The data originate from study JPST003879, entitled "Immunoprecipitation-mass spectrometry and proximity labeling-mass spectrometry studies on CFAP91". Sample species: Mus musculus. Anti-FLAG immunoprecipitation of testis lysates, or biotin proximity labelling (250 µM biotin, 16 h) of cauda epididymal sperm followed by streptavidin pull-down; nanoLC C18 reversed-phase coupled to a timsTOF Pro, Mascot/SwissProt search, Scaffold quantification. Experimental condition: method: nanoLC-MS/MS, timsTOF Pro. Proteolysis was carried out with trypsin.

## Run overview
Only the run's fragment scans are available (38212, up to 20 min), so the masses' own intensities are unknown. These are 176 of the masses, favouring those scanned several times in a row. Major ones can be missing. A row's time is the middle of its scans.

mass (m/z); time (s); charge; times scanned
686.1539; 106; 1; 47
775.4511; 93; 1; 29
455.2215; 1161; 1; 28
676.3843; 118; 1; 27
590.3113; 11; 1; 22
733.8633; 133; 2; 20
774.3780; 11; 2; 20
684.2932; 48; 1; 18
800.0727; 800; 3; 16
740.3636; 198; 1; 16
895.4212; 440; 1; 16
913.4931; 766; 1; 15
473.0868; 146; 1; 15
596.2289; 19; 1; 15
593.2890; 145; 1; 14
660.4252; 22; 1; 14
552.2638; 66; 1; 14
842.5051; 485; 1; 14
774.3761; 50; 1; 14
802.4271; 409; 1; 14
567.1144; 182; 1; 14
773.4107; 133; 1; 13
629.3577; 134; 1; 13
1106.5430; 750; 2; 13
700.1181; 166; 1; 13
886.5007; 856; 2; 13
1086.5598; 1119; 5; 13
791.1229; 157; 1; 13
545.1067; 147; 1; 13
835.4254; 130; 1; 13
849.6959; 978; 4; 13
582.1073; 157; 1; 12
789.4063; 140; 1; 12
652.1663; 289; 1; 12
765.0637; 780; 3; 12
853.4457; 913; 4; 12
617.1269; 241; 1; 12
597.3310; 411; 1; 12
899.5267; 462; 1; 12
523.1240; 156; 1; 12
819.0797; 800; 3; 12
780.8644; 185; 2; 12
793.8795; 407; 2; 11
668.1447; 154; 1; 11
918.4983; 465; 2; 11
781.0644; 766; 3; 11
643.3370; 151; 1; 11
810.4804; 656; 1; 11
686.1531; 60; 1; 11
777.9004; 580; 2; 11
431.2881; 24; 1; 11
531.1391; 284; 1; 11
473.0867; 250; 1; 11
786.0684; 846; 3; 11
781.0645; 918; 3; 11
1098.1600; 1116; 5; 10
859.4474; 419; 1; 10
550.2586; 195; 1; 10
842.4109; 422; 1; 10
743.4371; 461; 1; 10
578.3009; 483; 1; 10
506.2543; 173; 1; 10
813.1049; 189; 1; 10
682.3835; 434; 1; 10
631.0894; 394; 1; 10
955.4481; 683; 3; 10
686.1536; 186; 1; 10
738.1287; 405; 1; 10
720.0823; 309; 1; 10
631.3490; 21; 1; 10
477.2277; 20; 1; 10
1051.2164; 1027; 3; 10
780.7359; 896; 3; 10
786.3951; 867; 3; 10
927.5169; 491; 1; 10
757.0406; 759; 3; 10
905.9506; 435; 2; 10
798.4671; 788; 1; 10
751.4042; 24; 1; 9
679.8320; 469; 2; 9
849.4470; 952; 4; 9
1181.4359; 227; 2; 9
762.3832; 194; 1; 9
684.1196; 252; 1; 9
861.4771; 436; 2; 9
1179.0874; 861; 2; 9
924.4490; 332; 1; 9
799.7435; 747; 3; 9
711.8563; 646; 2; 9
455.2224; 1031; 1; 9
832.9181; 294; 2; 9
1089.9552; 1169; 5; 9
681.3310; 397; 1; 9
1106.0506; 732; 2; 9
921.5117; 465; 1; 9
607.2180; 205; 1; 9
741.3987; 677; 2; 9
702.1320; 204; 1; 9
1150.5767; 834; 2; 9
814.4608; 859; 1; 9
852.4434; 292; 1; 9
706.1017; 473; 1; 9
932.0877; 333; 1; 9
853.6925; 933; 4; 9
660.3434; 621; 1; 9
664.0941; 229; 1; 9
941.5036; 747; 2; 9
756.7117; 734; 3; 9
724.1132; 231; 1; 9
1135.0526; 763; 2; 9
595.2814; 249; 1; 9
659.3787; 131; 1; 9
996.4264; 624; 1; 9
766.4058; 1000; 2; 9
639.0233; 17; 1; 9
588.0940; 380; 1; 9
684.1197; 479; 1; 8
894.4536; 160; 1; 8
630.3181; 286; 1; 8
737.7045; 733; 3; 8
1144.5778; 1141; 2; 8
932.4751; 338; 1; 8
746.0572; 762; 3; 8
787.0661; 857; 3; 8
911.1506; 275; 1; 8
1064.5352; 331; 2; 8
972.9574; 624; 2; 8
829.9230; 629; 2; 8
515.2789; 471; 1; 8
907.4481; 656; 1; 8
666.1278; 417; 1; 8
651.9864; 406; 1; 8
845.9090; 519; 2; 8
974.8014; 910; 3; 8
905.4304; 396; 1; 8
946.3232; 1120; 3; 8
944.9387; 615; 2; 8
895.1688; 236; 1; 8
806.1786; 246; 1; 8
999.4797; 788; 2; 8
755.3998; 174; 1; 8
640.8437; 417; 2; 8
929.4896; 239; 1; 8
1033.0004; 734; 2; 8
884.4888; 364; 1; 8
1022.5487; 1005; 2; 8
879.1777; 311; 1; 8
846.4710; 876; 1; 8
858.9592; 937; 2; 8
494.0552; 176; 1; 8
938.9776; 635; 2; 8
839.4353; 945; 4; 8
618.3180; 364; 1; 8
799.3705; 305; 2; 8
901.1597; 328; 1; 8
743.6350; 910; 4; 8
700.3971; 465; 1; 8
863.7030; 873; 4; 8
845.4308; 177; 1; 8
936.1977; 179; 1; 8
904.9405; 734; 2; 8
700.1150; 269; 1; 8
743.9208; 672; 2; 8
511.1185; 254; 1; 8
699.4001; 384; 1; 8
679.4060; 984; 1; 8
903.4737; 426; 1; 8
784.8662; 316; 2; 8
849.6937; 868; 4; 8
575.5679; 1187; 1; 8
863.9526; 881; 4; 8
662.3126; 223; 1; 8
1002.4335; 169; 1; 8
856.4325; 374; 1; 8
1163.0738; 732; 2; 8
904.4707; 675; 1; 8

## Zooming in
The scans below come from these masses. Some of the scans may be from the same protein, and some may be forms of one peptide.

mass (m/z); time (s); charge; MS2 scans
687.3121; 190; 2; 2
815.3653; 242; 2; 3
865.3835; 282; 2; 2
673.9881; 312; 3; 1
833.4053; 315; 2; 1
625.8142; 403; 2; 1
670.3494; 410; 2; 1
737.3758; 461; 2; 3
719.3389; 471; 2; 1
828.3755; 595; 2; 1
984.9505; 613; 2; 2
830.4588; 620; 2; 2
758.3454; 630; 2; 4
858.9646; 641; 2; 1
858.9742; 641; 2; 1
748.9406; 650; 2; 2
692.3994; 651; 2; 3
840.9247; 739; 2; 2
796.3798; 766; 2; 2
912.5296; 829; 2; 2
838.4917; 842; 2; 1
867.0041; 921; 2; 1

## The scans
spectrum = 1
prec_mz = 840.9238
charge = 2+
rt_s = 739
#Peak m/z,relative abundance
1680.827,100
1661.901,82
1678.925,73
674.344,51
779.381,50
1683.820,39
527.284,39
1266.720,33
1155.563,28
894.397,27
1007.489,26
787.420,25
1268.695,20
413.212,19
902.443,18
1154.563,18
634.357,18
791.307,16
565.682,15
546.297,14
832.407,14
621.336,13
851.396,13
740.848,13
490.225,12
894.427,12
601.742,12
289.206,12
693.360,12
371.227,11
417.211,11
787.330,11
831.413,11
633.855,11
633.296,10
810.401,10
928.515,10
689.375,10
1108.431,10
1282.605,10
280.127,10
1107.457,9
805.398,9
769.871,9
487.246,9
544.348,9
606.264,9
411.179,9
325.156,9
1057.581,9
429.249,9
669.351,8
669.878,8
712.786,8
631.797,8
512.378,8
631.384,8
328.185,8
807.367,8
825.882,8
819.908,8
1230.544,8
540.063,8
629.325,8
Fragment matches: [(779.381, "y8"), (894.427, "y9"), (1007.489, "y10"), (1154.563, "y11"), (1282.605, "y12"), (805.398, "y15^2"), (527.284, "b5"), (674.344, "b6"), (787.420, "b7"), (902.443, "b8"), (633.296, "y12-17^2"), (1230.544, "b12-17"), (832.407, "precursor-17^2"), (1680.827, "precursor"), (328.185, "int. LDV"), (490.225, "int. DVQF")]
Likeliest peptide: ALDVQFLDSGNSTSVK
Reliability: strong, 90%
Protein: Tudor domain-containing protein 7 (Tdrd7, Q8K1H1)

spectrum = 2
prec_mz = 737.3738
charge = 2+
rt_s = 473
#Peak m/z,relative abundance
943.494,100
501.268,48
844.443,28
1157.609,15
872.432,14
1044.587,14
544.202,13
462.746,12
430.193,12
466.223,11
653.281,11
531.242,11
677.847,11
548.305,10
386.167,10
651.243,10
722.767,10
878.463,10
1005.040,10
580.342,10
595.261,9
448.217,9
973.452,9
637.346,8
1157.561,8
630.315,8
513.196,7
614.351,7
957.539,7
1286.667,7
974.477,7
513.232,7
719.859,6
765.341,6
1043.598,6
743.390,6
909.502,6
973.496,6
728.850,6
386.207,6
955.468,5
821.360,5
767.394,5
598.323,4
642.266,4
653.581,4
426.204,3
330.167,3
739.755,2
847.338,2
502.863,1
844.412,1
Fragment matches: [(501.268, "y4"), (614.351, "y5"), (743.390, "y6"), (844.443, "y7"), (943.494, "y8"), (1157.609, "y10"), (531.242, "b5"), (630.315, "b6"), (973.496, "b9"), (386.207, "y3-18"), (677.847, "y12-18^2"), (513.232, "b5-18"), (955.468, "b9-18"), (728.850, "precursor-17^2"), (330.167, "int. VTE"), (430.193, "int. SQDV")]
Likeliest peptide: TSQDVVTEIPQEK
Reliability: very strong, 99%
Protein: Dynein axonemal assembly factor 19 (Dnaaf19, Q9D9P2)

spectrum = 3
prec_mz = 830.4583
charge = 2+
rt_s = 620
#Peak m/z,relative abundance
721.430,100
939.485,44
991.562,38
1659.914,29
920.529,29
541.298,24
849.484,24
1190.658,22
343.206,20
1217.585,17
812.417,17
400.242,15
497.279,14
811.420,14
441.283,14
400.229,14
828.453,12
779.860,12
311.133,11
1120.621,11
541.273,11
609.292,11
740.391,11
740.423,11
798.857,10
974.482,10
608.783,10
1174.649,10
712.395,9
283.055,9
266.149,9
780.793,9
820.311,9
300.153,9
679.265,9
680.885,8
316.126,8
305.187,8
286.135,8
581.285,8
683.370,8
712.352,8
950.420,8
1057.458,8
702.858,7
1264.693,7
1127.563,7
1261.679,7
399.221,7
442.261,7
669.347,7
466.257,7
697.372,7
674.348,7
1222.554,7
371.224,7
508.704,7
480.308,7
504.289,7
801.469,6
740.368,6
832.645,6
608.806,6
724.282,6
Fragment matches: [(343.206, "y3"), (721.430, "y7"), (849.484, "y8"), (920.529, "y9"), (991.562, "y10"), (1190.658, "y12"), (1261.679, "y13"), (680.885, "y14^2"), (300.153, "b3"), (399.221, "b4"), (541.298, "b6"), (669.347, "b7"), (740.391, "b8"), (811.420, "b9"), (939.485, "b10"), (371.224, "a4"), (712.395, "a8"), (1659.914, "precursor"), (266.149, "int. PPA"), (286.135, "int. ADV")]
Likeliest peptide: LADVAAQAAQPPALAPR
Reliability: very strong, 99%
Protein: Isoform 3 of Elongation factor 1-delta (Eef1d, P57776-3) (or a close relative)

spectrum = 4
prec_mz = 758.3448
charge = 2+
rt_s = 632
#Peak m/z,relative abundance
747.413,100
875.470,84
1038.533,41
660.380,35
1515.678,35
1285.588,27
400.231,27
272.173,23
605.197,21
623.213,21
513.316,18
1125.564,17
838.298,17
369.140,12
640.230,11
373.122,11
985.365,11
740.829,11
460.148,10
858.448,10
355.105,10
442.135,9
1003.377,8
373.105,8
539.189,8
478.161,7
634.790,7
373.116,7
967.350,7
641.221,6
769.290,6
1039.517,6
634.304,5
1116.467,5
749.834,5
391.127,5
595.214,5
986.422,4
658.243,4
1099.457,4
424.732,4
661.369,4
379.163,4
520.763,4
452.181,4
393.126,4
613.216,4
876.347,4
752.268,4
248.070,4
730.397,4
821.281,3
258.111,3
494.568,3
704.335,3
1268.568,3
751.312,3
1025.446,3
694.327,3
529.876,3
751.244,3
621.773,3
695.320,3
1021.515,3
Fragment matches: [(272.173, "y2"), (400.231, "y3"), (513.316, "y4"), (660.380, "y5"), (747.413, "y6"), (875.470, "y7"), (1038.533, "y8"), (1125.564, "y9"), (1285.588, "y10"), (391.127, "b3"), (478.161, "b4"), (641.221, "b5"), (769.290, "b6"), (1003.377, "b8"), (1116.467, "b9"), (730.397, "y6-17"), (858.448, "y7-17"), (1021.515, "y8-17"), (1268.568, "y10-17"), (634.304, "y10-18^2"), (634.790, "y10-17^2"), (373.116, "b3-18"), (460.148, "b4-18"), (623.213, "b5-18"), (752.268, "b6-17"), (838.298, "b7-18"), (985.365, "b8-18"), (1099.457, "b9-17"), (749.834, "precursor-17^2"), (1515.678, "precursor"), (248.070, "int. C[Carbamidomethyl]S"), (379.163, "int. SYQ"), (539.189, "int. C[Carbamidomethyl]SYQ")]
Likeliest peptide: ETC[Carbamidomethyl]SYQSFLQPR
Reliability: very strong, 99%
Protein: Testis-expressed protein 101 (Tex101, Q9JMI7)

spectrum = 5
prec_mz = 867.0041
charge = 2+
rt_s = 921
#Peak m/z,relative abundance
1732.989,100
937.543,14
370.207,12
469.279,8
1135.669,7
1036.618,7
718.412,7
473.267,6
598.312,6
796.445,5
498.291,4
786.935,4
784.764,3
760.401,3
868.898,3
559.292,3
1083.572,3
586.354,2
Fragment matches: [(473.267, "y5"), (586.354, "y6"), (937.543, "y9"), (1036.618, "y10"), (1135.669, "y11"), (370.207, "b3"), (469.279, "b4"), (598.312, "b5"), (796.445, "b7"), (1732.989, "precursor")]
Likeliest peptide: [Carbamidomethyl]-LQAVEVVITHLAPGTK
Reliability: weak, 40%
Protein: Calcium-regulated heat stable protein 1 (Carhsp1, Q9CR86), if the peptide is right

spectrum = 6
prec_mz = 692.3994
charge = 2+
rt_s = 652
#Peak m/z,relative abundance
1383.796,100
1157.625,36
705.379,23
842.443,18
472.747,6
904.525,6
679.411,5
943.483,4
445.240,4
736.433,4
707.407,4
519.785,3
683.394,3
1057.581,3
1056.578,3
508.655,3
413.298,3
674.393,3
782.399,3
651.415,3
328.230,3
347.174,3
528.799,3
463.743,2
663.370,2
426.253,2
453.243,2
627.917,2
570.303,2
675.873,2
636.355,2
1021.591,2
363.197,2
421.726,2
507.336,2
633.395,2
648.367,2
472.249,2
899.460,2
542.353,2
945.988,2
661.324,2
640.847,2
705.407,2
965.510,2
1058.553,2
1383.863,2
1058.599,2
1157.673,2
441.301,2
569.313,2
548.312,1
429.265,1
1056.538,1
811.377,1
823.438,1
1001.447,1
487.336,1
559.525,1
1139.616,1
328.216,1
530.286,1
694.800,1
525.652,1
Fragment matches: [(363.197, "y3"), (648.367, "y6"), (705.379, "y7"), (842.443, "y8"), (421.726, "y8^2"), (943.483, "y9"), (472.249, "y9^2"), (1056.578, "y10"), (528.799, "y10^2"), (1157.625, "y11"), (441.301, "b4"), (542.353, "b5"), (679.411, "b6"), (736.433, "b7"), (1021.591, "b10"), (445.240, "y4-17"), (463.743, "y9-17^2"), (519.785, "y10-18^2"), (1139.616, "y11-18"), (570.303, "y11-18^2"), (904.525, "b9-18"), (651.415, "a6"), (683.394, "precursor-18^2"), (1383.796, "precursor"), (453.243, "int. TLTH"), (1057.581, "y10 13C")]
Likeliest peptide: ILTLTHGSVVSTR
Reliability: very strong, 99%
Protein: Fatty acid-binding protein, heart (Fabp3, P11404)

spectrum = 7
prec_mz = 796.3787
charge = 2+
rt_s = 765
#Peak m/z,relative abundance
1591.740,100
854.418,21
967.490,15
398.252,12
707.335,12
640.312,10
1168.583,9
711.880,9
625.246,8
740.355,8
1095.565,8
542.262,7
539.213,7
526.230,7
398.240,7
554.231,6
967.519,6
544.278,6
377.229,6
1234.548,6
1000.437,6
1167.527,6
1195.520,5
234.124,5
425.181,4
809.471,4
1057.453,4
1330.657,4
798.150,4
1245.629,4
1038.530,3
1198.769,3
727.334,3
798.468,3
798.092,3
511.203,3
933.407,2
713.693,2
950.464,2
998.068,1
Fragment matches: [(398.240, "y4"), (707.335, "y7"), (854.418, "y8"), (967.490, "y9"), (1038.530, "y10"), (1330.657, "y12"), (425.181, "b3"), (554.231, "b4"), (1000.437, "b8"), (1057.453, "b9"), (950.464, "y9-17"), (234.124, "a2"), (526.230, "a4"), (1591.740, "precursor")]
Likeliest peptide: [Carbamidomethyl]-GFYEALFDGHPPGK
Reliability: moderate, 70%
Protein: Isoform 3 of Elongation factor 1-delta (Eef1d, P57776-3) (or a close relative), if the peptide is right

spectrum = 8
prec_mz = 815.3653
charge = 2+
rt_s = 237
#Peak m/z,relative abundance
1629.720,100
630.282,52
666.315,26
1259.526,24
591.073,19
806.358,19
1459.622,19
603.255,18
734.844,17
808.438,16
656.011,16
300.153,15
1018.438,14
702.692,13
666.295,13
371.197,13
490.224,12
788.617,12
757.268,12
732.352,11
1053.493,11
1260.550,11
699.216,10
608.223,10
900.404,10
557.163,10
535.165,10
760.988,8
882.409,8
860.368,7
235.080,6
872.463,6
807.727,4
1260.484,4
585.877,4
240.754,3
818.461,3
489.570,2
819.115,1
Fragment matches: [(490.224, "y4"), (860.368, "y8"), (1018.438, "y10"), (1259.526, "y13"), (630.282, "y13^2"), (1459.622, "y15"), (300.153, "b3"), (371.197, "b4"), (1053.493, "b12"), (806.358, "precursor-18^2"), (1629.720, "precursor")]
Likeliest peptide: VAEAPSGGTEPGSEGER
Reliability: strong, 90%
Protein: Y-box-binding protein 2 (Ybx2, Q9Z2C8)

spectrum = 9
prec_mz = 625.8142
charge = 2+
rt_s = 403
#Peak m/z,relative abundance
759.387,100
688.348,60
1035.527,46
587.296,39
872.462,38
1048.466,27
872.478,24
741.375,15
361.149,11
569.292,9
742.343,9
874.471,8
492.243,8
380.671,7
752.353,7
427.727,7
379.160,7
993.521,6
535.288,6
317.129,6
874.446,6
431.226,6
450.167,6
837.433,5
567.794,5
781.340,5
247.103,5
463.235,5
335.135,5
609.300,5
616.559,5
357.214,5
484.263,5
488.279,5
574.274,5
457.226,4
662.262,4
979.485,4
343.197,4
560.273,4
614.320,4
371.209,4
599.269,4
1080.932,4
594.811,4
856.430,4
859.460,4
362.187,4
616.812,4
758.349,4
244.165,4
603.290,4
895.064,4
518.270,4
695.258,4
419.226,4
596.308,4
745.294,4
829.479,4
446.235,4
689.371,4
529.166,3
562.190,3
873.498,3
Fragment matches: [(587.296, "y4"), (688.348, "y5"), (759.387, "y6"), (872.478, "y7"), (1035.527, "y8"), (518.270, "y8^2"), (379.160, "b3"), (492.243, "b4"), (569.292, "y4-18"), (741.375, "y6-18"), (560.273, "y9-17^2"), (361.149, "b3-18"), (616.812, "precursor-18^2")]
Likeliest peptide: [Carbamidomethyl]-GTYLATFHQR
Reliability: weak, 55%
Protein: Eukaryotic translation initiation factor 3 subunit B (Eif3b, Q8JZQ9), if the peptide is right

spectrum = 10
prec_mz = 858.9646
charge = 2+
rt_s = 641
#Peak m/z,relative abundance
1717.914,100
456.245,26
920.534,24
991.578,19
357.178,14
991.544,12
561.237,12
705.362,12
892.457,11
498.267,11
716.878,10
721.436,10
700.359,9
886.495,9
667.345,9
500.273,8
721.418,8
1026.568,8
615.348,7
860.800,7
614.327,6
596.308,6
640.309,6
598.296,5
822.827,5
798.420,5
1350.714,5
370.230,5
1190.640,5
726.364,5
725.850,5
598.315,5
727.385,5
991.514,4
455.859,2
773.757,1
Fragment matches: [(721.436, "y7"), (920.534, "y9"), (991.578, "y10"), (357.178, "b3"), (456.245, "b4"), (598.315, "b6"), (726.364, "b7"), (1190.640, "b12")]
Likeliest peptide: [Carbamidomethyl]-LADVAAQAAQPPALAPR
Reliability: weak, 40%
Protein: Isoform 3 of Elongation factor 1-delta (Eef1d, P57776-3) (or a close relative), if the peptide is right

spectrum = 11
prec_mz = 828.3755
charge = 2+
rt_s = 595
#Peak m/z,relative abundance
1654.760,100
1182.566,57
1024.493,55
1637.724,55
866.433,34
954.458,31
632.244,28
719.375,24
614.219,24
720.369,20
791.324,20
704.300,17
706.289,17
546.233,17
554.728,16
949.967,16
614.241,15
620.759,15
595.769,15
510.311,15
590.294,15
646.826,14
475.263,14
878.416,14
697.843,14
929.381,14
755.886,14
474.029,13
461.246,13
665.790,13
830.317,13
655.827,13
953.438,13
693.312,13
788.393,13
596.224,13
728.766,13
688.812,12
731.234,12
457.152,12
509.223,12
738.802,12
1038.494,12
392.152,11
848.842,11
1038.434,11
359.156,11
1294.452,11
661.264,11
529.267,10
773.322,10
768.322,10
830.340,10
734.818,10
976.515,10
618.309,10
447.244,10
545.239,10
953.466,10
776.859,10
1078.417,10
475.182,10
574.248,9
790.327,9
Fragment matches: [(618.309, "y5"), (719.375, "y6"), (866.433, "y7"), (953.466, "y8"), (1024.493, "y9"), (1182.566, "y11"), (655.827, "y12^2"), (632.244, "b6"), (790.327, "b8"), (1038.434, "b10"), (646.826, "y12-18^2"), (457.152, "b4-17"), (614.241, "b6-18"), (359.156, "int. TEQ")]
Likeliest peptide: DTEQSAASFTSQLDR
Reliability: very strong, 99%
Protein: Leucine-rich repeat and death domain-containing protein 1 (Lrrd1, Q8C0R9)

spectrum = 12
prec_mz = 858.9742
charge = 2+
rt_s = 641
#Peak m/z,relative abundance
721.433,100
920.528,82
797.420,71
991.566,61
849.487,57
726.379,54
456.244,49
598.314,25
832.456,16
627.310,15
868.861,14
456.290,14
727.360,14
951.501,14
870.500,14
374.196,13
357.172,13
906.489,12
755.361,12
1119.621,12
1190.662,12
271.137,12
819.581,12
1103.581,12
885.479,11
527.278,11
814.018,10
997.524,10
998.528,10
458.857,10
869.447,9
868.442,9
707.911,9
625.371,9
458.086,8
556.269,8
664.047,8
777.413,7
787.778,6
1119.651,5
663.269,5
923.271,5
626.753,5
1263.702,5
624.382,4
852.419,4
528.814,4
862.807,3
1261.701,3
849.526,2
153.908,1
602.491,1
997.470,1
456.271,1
Against scan 3, this peptide measures about 57.03 Da heavier. Shared peaks include that scan's y7, y8, y9, y10, y12 and y13. Moved by the same mass: scan 3's b4 to 456.244, b7 to 726.379, b8 to 797.420, b9 to 868.442.
Fragment matches: [(456.290, "y4"), (624.382, "y6"), (721.433, "y7"), (849.487, "y8"), (920.528, "y9"), (991.566, "y10"), (1119.621, "y11"), (1190.662, "y12"), (1261.701, "y13"), (357.172, "b3"), (456.244, "b4"), (527.278, "b5"), (598.314, "b6"), (726.379, "b7"), (797.420, "b8"), (868.442, "b9"), (832.456, "y8-17"), (271.137, "int. AAQ"), (869.447, "b9 13C")]
Likeliest peptide: [Carbamidomethyl]-LADVAAQAAQPPALAPR
Reliability: moderate, 75%
Protein: Isoform 3 of Elongation factor 1-delta (Eef1d, P57776-3) (or a close relative), if the peptide is right

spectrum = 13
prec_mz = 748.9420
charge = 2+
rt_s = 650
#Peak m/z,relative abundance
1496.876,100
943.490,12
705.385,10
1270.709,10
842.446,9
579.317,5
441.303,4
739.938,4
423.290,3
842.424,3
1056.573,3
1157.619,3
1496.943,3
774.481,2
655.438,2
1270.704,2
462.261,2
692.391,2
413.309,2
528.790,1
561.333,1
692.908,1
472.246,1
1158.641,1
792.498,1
Against scan 6, this peptide measures about 113.09 Da heavier. Shared peaks include that scan's y7, y8, y9, y9^2, y10, y10^2 and y11. Shifted by that mass: that scan's b5 to 655.438 (b6 here), b6 to 792.498 (b7 here).
Fragment matches: [(462.261, "y4"), (561.333, "y5"), (705.385, "y7"), (842.446, "y8"), (943.490, "y9"), (472.246, "y9^2"), (1056.573, "y10"), (528.790, "y10^2"), (1157.619, "y11"), (579.317, "y11^2"), (1270.709, "y12"), (692.391, "y13^2"), (441.303, "b4"), (655.438, "b6"), (792.498, "b7"), (423.290, "b4-18"), (774.481, "b7-18"), (413.309, "a4"), (739.938, "precursor-18^2"), (1496.876, "precursor")]
Likeliest peptide: LILTLTHGSVVSTR
Reliability: very strong, 99%
Protein: Fatty acid-binding protein, heart (Fabp3, P11404)

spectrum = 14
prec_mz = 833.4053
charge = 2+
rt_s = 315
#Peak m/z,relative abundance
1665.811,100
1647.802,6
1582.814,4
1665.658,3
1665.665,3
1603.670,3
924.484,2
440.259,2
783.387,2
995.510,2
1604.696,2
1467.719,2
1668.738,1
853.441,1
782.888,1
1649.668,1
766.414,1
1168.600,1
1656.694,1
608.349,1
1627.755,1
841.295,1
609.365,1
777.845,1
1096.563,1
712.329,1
Fragment matches: [(440.259, "y4"), (608.349, "y6"), (766.414, "y8"), (853.441, "y9"), (924.484, "y10"), (995.510, "y11"), (1096.563, "y12"), (1467.719, "y16"), (782.888, "y17^2"), (1665.811, "precursor"), (783.387, "y17^2 13C")]
Likeliest peptide: TPGN[Deamidated]QATAASGTPAPPAR
Reliability: weak, 60%
Other candidates: TPGNQ[Deamidated]ATAASGTPAPPAR (very weak, 25%)
Protein: Y-box-binding protein 2 (Ybx2, Q9Z2C8)

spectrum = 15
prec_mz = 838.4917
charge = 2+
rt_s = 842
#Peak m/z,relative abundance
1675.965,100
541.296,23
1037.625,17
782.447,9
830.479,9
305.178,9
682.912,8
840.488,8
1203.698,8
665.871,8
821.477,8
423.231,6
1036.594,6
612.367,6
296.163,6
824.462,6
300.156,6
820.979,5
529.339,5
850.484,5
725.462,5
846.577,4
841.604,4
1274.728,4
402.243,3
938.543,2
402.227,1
Fragment matches: [(305.178, "y3"), (402.227, "y4"), (824.462, "y8"), (1036.594, "y10"), (541.296, "b5"), (1203.698, "b11"), (1274.728, "b12"), (296.163, "b3-17"), (1675.965, "precursor"), (423.231, "int. THLA")]
Likeliest peptide: LQAVEVVITHLAPGTK
Reliability: strong, 90%
Protein: Calcium-regulated heat stable protein 1 (Carhsp1, Q9CR86)

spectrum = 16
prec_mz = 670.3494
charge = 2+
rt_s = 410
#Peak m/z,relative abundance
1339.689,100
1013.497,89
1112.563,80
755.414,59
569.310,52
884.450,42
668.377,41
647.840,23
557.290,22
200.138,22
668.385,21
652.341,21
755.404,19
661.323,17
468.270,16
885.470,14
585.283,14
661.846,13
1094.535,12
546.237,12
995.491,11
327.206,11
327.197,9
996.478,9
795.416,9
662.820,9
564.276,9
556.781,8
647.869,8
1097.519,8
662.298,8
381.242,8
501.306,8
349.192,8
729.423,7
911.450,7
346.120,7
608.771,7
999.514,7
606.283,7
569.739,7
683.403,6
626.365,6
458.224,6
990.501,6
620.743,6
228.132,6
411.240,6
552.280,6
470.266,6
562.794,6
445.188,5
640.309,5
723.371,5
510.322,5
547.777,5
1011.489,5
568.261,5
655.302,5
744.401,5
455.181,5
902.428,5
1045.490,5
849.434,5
Fragment matches: [(411.240, "y3"), (468.270, "y4"), (569.310, "y5"), (668.385, "y6"), (755.414, "y7"), (884.450, "y8"), (1013.497, "y9"), (1112.563, "y10"), (556.781, "y10^2"), (228.132, "b2"), (327.206, "b3"), (585.283, "b5"), (552.280, "y5-17"), (995.491, "y9-18"), (996.478, "y9-17"), (1094.535, "y10-18"), (547.777, "y10-18^2"), (911.450, "b9-18"), (200.138, "a2"), (557.290, "a5"), (661.846, "precursor-17^2"), (1339.689, "precursor"), (346.120, "int. EES"), (445.188, "int. VEES")]
Likeliest peptide: [Carbamidomethyl]-GIVEESVTGVHR
Reliability: moderate, 65%
Protein: S-adenosylhomocysteine hydrolase-like protein 1 (Ahcyl1, Q80SW1) (or a close relative), if the peptide is right

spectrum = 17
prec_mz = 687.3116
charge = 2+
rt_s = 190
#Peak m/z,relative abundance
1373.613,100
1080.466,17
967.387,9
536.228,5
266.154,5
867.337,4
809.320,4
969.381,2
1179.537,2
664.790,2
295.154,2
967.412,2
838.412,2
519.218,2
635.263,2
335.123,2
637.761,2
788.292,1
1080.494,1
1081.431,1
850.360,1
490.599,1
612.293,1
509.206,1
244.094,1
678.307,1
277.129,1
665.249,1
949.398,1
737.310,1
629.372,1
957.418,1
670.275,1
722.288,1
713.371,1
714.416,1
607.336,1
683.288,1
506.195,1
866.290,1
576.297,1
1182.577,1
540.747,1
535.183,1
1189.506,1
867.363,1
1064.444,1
Fragment matches: [(536.228, "y4"), (722.288, "y6"), (809.320, "y7"), (967.387, "y9"), (1080.466, "y10"), (540.747, "y10^2"), (1179.537, "y11"), (838.412, "b8"), (949.398, "y9-18"), (678.307, "precursor-18^2"), (1373.613, "precursor")]
Likeliest peptide: [Carbamidomethyl]-HVLTGSADNSC[Carbamidomethyl]R
Reliability: moderate, 70%
Other candidates: H[Carbamidomethyl]VLTGSADNSC[Carbamidomethyl]R (very weak, 20%)
Protein: Eukaryotic translation initiation factor 3 subunit I (Eif3i, Q9QZD9)

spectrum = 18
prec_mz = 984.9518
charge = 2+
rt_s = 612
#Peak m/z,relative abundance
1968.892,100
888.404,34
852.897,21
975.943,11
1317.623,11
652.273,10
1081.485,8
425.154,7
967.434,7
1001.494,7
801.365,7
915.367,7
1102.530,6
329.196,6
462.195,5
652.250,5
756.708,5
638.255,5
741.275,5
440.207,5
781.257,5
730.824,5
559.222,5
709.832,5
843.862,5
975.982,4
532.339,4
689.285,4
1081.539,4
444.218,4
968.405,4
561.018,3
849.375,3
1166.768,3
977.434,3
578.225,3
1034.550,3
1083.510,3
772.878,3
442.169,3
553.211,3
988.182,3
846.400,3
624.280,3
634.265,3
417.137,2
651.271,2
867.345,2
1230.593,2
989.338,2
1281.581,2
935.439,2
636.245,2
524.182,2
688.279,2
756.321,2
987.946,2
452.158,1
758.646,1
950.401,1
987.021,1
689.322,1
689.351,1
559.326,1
Fragment matches: [(329.196, "y3"), (444.218, "y4"), (688.279, "y6"), (801.365, "y7"), (888.404, "y8"), (1001.494, "y9"), (1102.530, "y10"), (1230.593, "y11"), (1317.623, "y12"), (772.878, "y14^2"), (852.897, "y15^2"), (425.154, "b3"), (553.211, "b4"), (652.273, "b5"), (968.405, "b8"), (1081.485, "b9"), (634.265, "b5-18"), (950.401, "b8-18"), (624.280, "a5"), (975.943, "precursor-18^2"), (1968.892, "precursor"), (452.158, "int. YC[Carbamidomethyl]Q")]
Likeliest peptide: TYC[Carbamidomethyl]QVSQTLSLEDDPGR
Reliability: very strong, 99%
Protein: Testis-expressed protein 101 (Tex101, Q9JMI7)

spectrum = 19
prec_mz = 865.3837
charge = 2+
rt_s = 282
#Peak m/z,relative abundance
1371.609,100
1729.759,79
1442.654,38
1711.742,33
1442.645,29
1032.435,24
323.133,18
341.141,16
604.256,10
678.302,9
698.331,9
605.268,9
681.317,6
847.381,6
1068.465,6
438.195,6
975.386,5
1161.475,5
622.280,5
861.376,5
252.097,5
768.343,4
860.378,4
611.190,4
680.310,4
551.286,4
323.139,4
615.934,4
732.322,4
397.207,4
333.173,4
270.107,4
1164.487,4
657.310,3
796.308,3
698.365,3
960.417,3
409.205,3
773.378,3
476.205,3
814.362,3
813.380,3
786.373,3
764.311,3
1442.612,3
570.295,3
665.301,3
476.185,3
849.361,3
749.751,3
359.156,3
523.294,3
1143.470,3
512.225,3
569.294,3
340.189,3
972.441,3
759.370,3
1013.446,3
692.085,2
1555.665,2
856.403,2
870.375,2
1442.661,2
Fragment matches: [(476.205, "y4"), (732.322, "y6"), (860.378, "y7"), (1032.435, "y9"), (1161.475, "y10"), (1371.609, "y12"), (1442.654, "y13"), (359.156, "b3"), (569.294, "b5"), (698.331, "b6"), (870.375, "b8"), (1555.665, "b14"), (1143.470, "y10-18"), (270.107, "b2-18"), (341.141, "b3-18"), (438.195, "b4-18"), (551.286, "b5-18"), (1729.759, "precursor"), (397.207, "int. PLEG")]
Likeliest peptide: [Carbamidomethyl]-ETAPLEGDQQQGDER
Reliability: weak, 60%
Other candidates: E[Carbamidomethyl]TAPLEGDQQQGDER (very weak, 10%)
Protein: Y-box-binding protein 2 (Ybx2, Q9Z2C8), if the peptide is right

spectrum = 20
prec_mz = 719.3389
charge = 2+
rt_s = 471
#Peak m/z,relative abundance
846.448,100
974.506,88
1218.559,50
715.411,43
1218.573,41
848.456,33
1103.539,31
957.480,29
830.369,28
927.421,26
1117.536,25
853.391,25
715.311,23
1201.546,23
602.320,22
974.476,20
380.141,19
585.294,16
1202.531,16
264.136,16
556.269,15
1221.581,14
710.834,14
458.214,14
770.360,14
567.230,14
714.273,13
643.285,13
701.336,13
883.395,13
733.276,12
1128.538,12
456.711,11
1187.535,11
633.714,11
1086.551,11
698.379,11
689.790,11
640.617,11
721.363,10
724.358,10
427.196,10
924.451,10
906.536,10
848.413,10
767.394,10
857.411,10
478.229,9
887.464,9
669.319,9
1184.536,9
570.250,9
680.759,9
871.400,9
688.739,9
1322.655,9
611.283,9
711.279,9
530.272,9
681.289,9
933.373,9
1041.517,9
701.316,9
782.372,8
Fragment matches: [(767.394, "y7"), (770.360, "b7"), (871.400, "b8"), (1041.517, "b10"), (1128.538, "b11"), (380.141, "y3-17"), (853.391, "b8-18"), (427.196, "b8-18^2"), (556.269, "b11-17^2"), (264.136, "a2"), (710.834, "precursor-17^2")]
Likeliest peptide: [Carbamidomethyl]-AYQHGGVTGLSQY
Reliability: very weak, 20%
Other candidates: AYQH[Carbamidomethyl]GGVTGLSQY (very weak, 10%)
Protein: Regulator of nonsense transcripts 1 (Upf1, Q9EPU0), if the peptide is right

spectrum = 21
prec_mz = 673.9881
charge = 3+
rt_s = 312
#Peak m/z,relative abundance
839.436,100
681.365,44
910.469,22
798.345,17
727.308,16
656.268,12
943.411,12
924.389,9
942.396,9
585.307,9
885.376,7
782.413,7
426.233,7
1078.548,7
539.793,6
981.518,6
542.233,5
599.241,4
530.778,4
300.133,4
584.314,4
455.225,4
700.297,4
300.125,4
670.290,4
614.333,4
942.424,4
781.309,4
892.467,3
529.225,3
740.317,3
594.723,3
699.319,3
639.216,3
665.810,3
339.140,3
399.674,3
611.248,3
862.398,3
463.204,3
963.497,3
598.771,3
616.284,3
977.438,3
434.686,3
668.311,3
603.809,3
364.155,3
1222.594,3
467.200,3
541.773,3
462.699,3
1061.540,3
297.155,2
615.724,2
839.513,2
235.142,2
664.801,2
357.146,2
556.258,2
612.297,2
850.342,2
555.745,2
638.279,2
Fragment matches: [(584.314, "y6"), (681.365, "y7"), (782.413, "y8"), (839.436, "y9"), (910.469, "y10"), (981.518, "y11"), (1078.548, "y12"), (539.793, "y12^2"), (1222.594, "y14"), (612.297, "y24^3"), (300.133, "b4"), (542.233, "b8"), (656.268, "b10"), (727.308, "b11"), (798.345, "b12"), (885.376, "b13"), (942.396, "b14"), (892.467, "y10-18"), (963.497, "y11-18"), (1061.540, "y12-17"), (530.778, "y12-18^2"), (467.200, "b7-18"), (924.389, "b14-18"), (699.319, "a11"), (668.311, "precursor-17^3"), (297.155, "int. GPAA")]
Likeliest peptide: [Carbamidomethyl]-AGGGAGGGGGAASGPAAGTPSAPGPR
Reliability: moderate, 70%
Protein: a variant or close relative of Y-box-binding protein 2 (Ybx2, Q9Z2C8), if the peptide is right

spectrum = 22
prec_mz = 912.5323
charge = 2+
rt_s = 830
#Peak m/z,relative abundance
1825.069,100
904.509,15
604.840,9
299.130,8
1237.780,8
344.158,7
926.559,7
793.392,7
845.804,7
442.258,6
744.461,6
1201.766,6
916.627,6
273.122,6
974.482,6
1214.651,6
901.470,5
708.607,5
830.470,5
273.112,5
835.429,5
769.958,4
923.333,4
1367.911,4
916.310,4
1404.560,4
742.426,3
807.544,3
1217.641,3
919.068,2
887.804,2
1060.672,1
Fragment matches: [(744.461, "y7"), (1237.780, "y12"), (273.122, "b2"), (344.158, "b3"), (604.840, "b11^2"), (830.470, "b16-18^2")]
Likeliest peptide: [Carbamidomethyl]-SQADKPVLAIQVLGTVK
Reliability: weak, 40%
Protein: Y-box-binding protein 2 (Ybx2, Q9Z2C8), if the peptide is right

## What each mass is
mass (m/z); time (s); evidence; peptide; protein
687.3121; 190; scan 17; [Carbamidomethyl]-HVLTGSADNSC[Carbamidomethyl]R (site uncertain); Eif3i
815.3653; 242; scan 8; VAEAPSGGTEPGSEGER; Ybx2
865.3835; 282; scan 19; [Carbamidomethyl]-ETAPLEGDQQQGDER (uncertain); Ybx2, if the peptide is right
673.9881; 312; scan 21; [Carbamidomethyl]-AGGGAGGGGGAASGPAAGTPSAPGPR (uncertain); a variant or close relative of Ybx2, if the peptide is right
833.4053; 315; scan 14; TPGN[Deamidated]QATAASGTPAPPAR (site uncertain); Ybx2
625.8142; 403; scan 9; [Carbamidomethyl]-GTYLATFHQR (uncertain); Eif3b, if the peptide is right
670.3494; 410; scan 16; [Carbamidomethyl]-GIVEESVTGVHR (uncertain); Ahcyl1 (or a close relative), if the peptide is right
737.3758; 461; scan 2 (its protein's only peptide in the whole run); TSQDVVTEIPQEK; Dnaaf19 (rests on one peptide)
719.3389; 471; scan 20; [Carbamidomethyl]-AYQHGGVTGLSQY (only a guess); Upf1, if the peptide is right
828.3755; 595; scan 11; DTEQSAASFTSQLDR; Lrrd1
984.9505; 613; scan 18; TYC[Carbamidomethyl]QVSQTLSLEDDPGR; Tex101
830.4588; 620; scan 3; LADVAAQAAQPPALAPR; Eef1d (or a close relative)
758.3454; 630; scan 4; ETC[Carbamidomethyl]SYQSFLQPR; Tex101
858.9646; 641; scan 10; [Carbamidomethyl]-LADVAAQAAQPPALAPR (only a guess); Eef1d (or a close relative), if the peptide is right
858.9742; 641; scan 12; [Carbamidomethyl]-LADVAAQAAQPPALAPR (uncertain); Eef1d (or a close relative), if the peptide is right
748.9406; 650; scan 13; LILTLTHGSVVSTR; Fabp3
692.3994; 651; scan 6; ILTLTHGSVVSTR; Fabp3
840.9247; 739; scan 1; ALDVQFLDSGNSTSVK; Tdrd7
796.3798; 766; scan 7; [Carbamidomethyl]-GFYEALFDGHPPGK (uncertain); Eef1d (or a close relative), if the peptide is right
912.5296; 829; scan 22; [Carbamidomethyl]-SQADKPVLAIQVLGTVK (only a guess); Ybx2, if the peptide is right
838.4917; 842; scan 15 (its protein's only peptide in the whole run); LQAVEVVITHLAPGTK; Carhsp1 (rests on one peptide)
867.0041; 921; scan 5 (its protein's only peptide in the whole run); [Carbamidomethyl]-LQAVEVVITHLAPGTK (only a guess); Carhsp1, if the peptide is right (rests on one peptide)

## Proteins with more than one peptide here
- Scans 4 and 18: 2 peptides of Testis-expressed protein 101 (Tex101, Q9JMI7). These scans cover residues 26-42 and 208-219 of its 250 residues.
- Scans 6 and 13: 2 peptides of Fatty acid-binding protein, heart (Fabp3, P11404). These scans cover residues 114-127 of its 133 residues.
- Scans 8 and 14: 2 peptides of Y-box-binding protein 2 (Ybx2, Q9Z2C8). These scans cover residues 67-84 and 198-214 of its 360 residues. Scans 19, 21 and 22 may belong here too.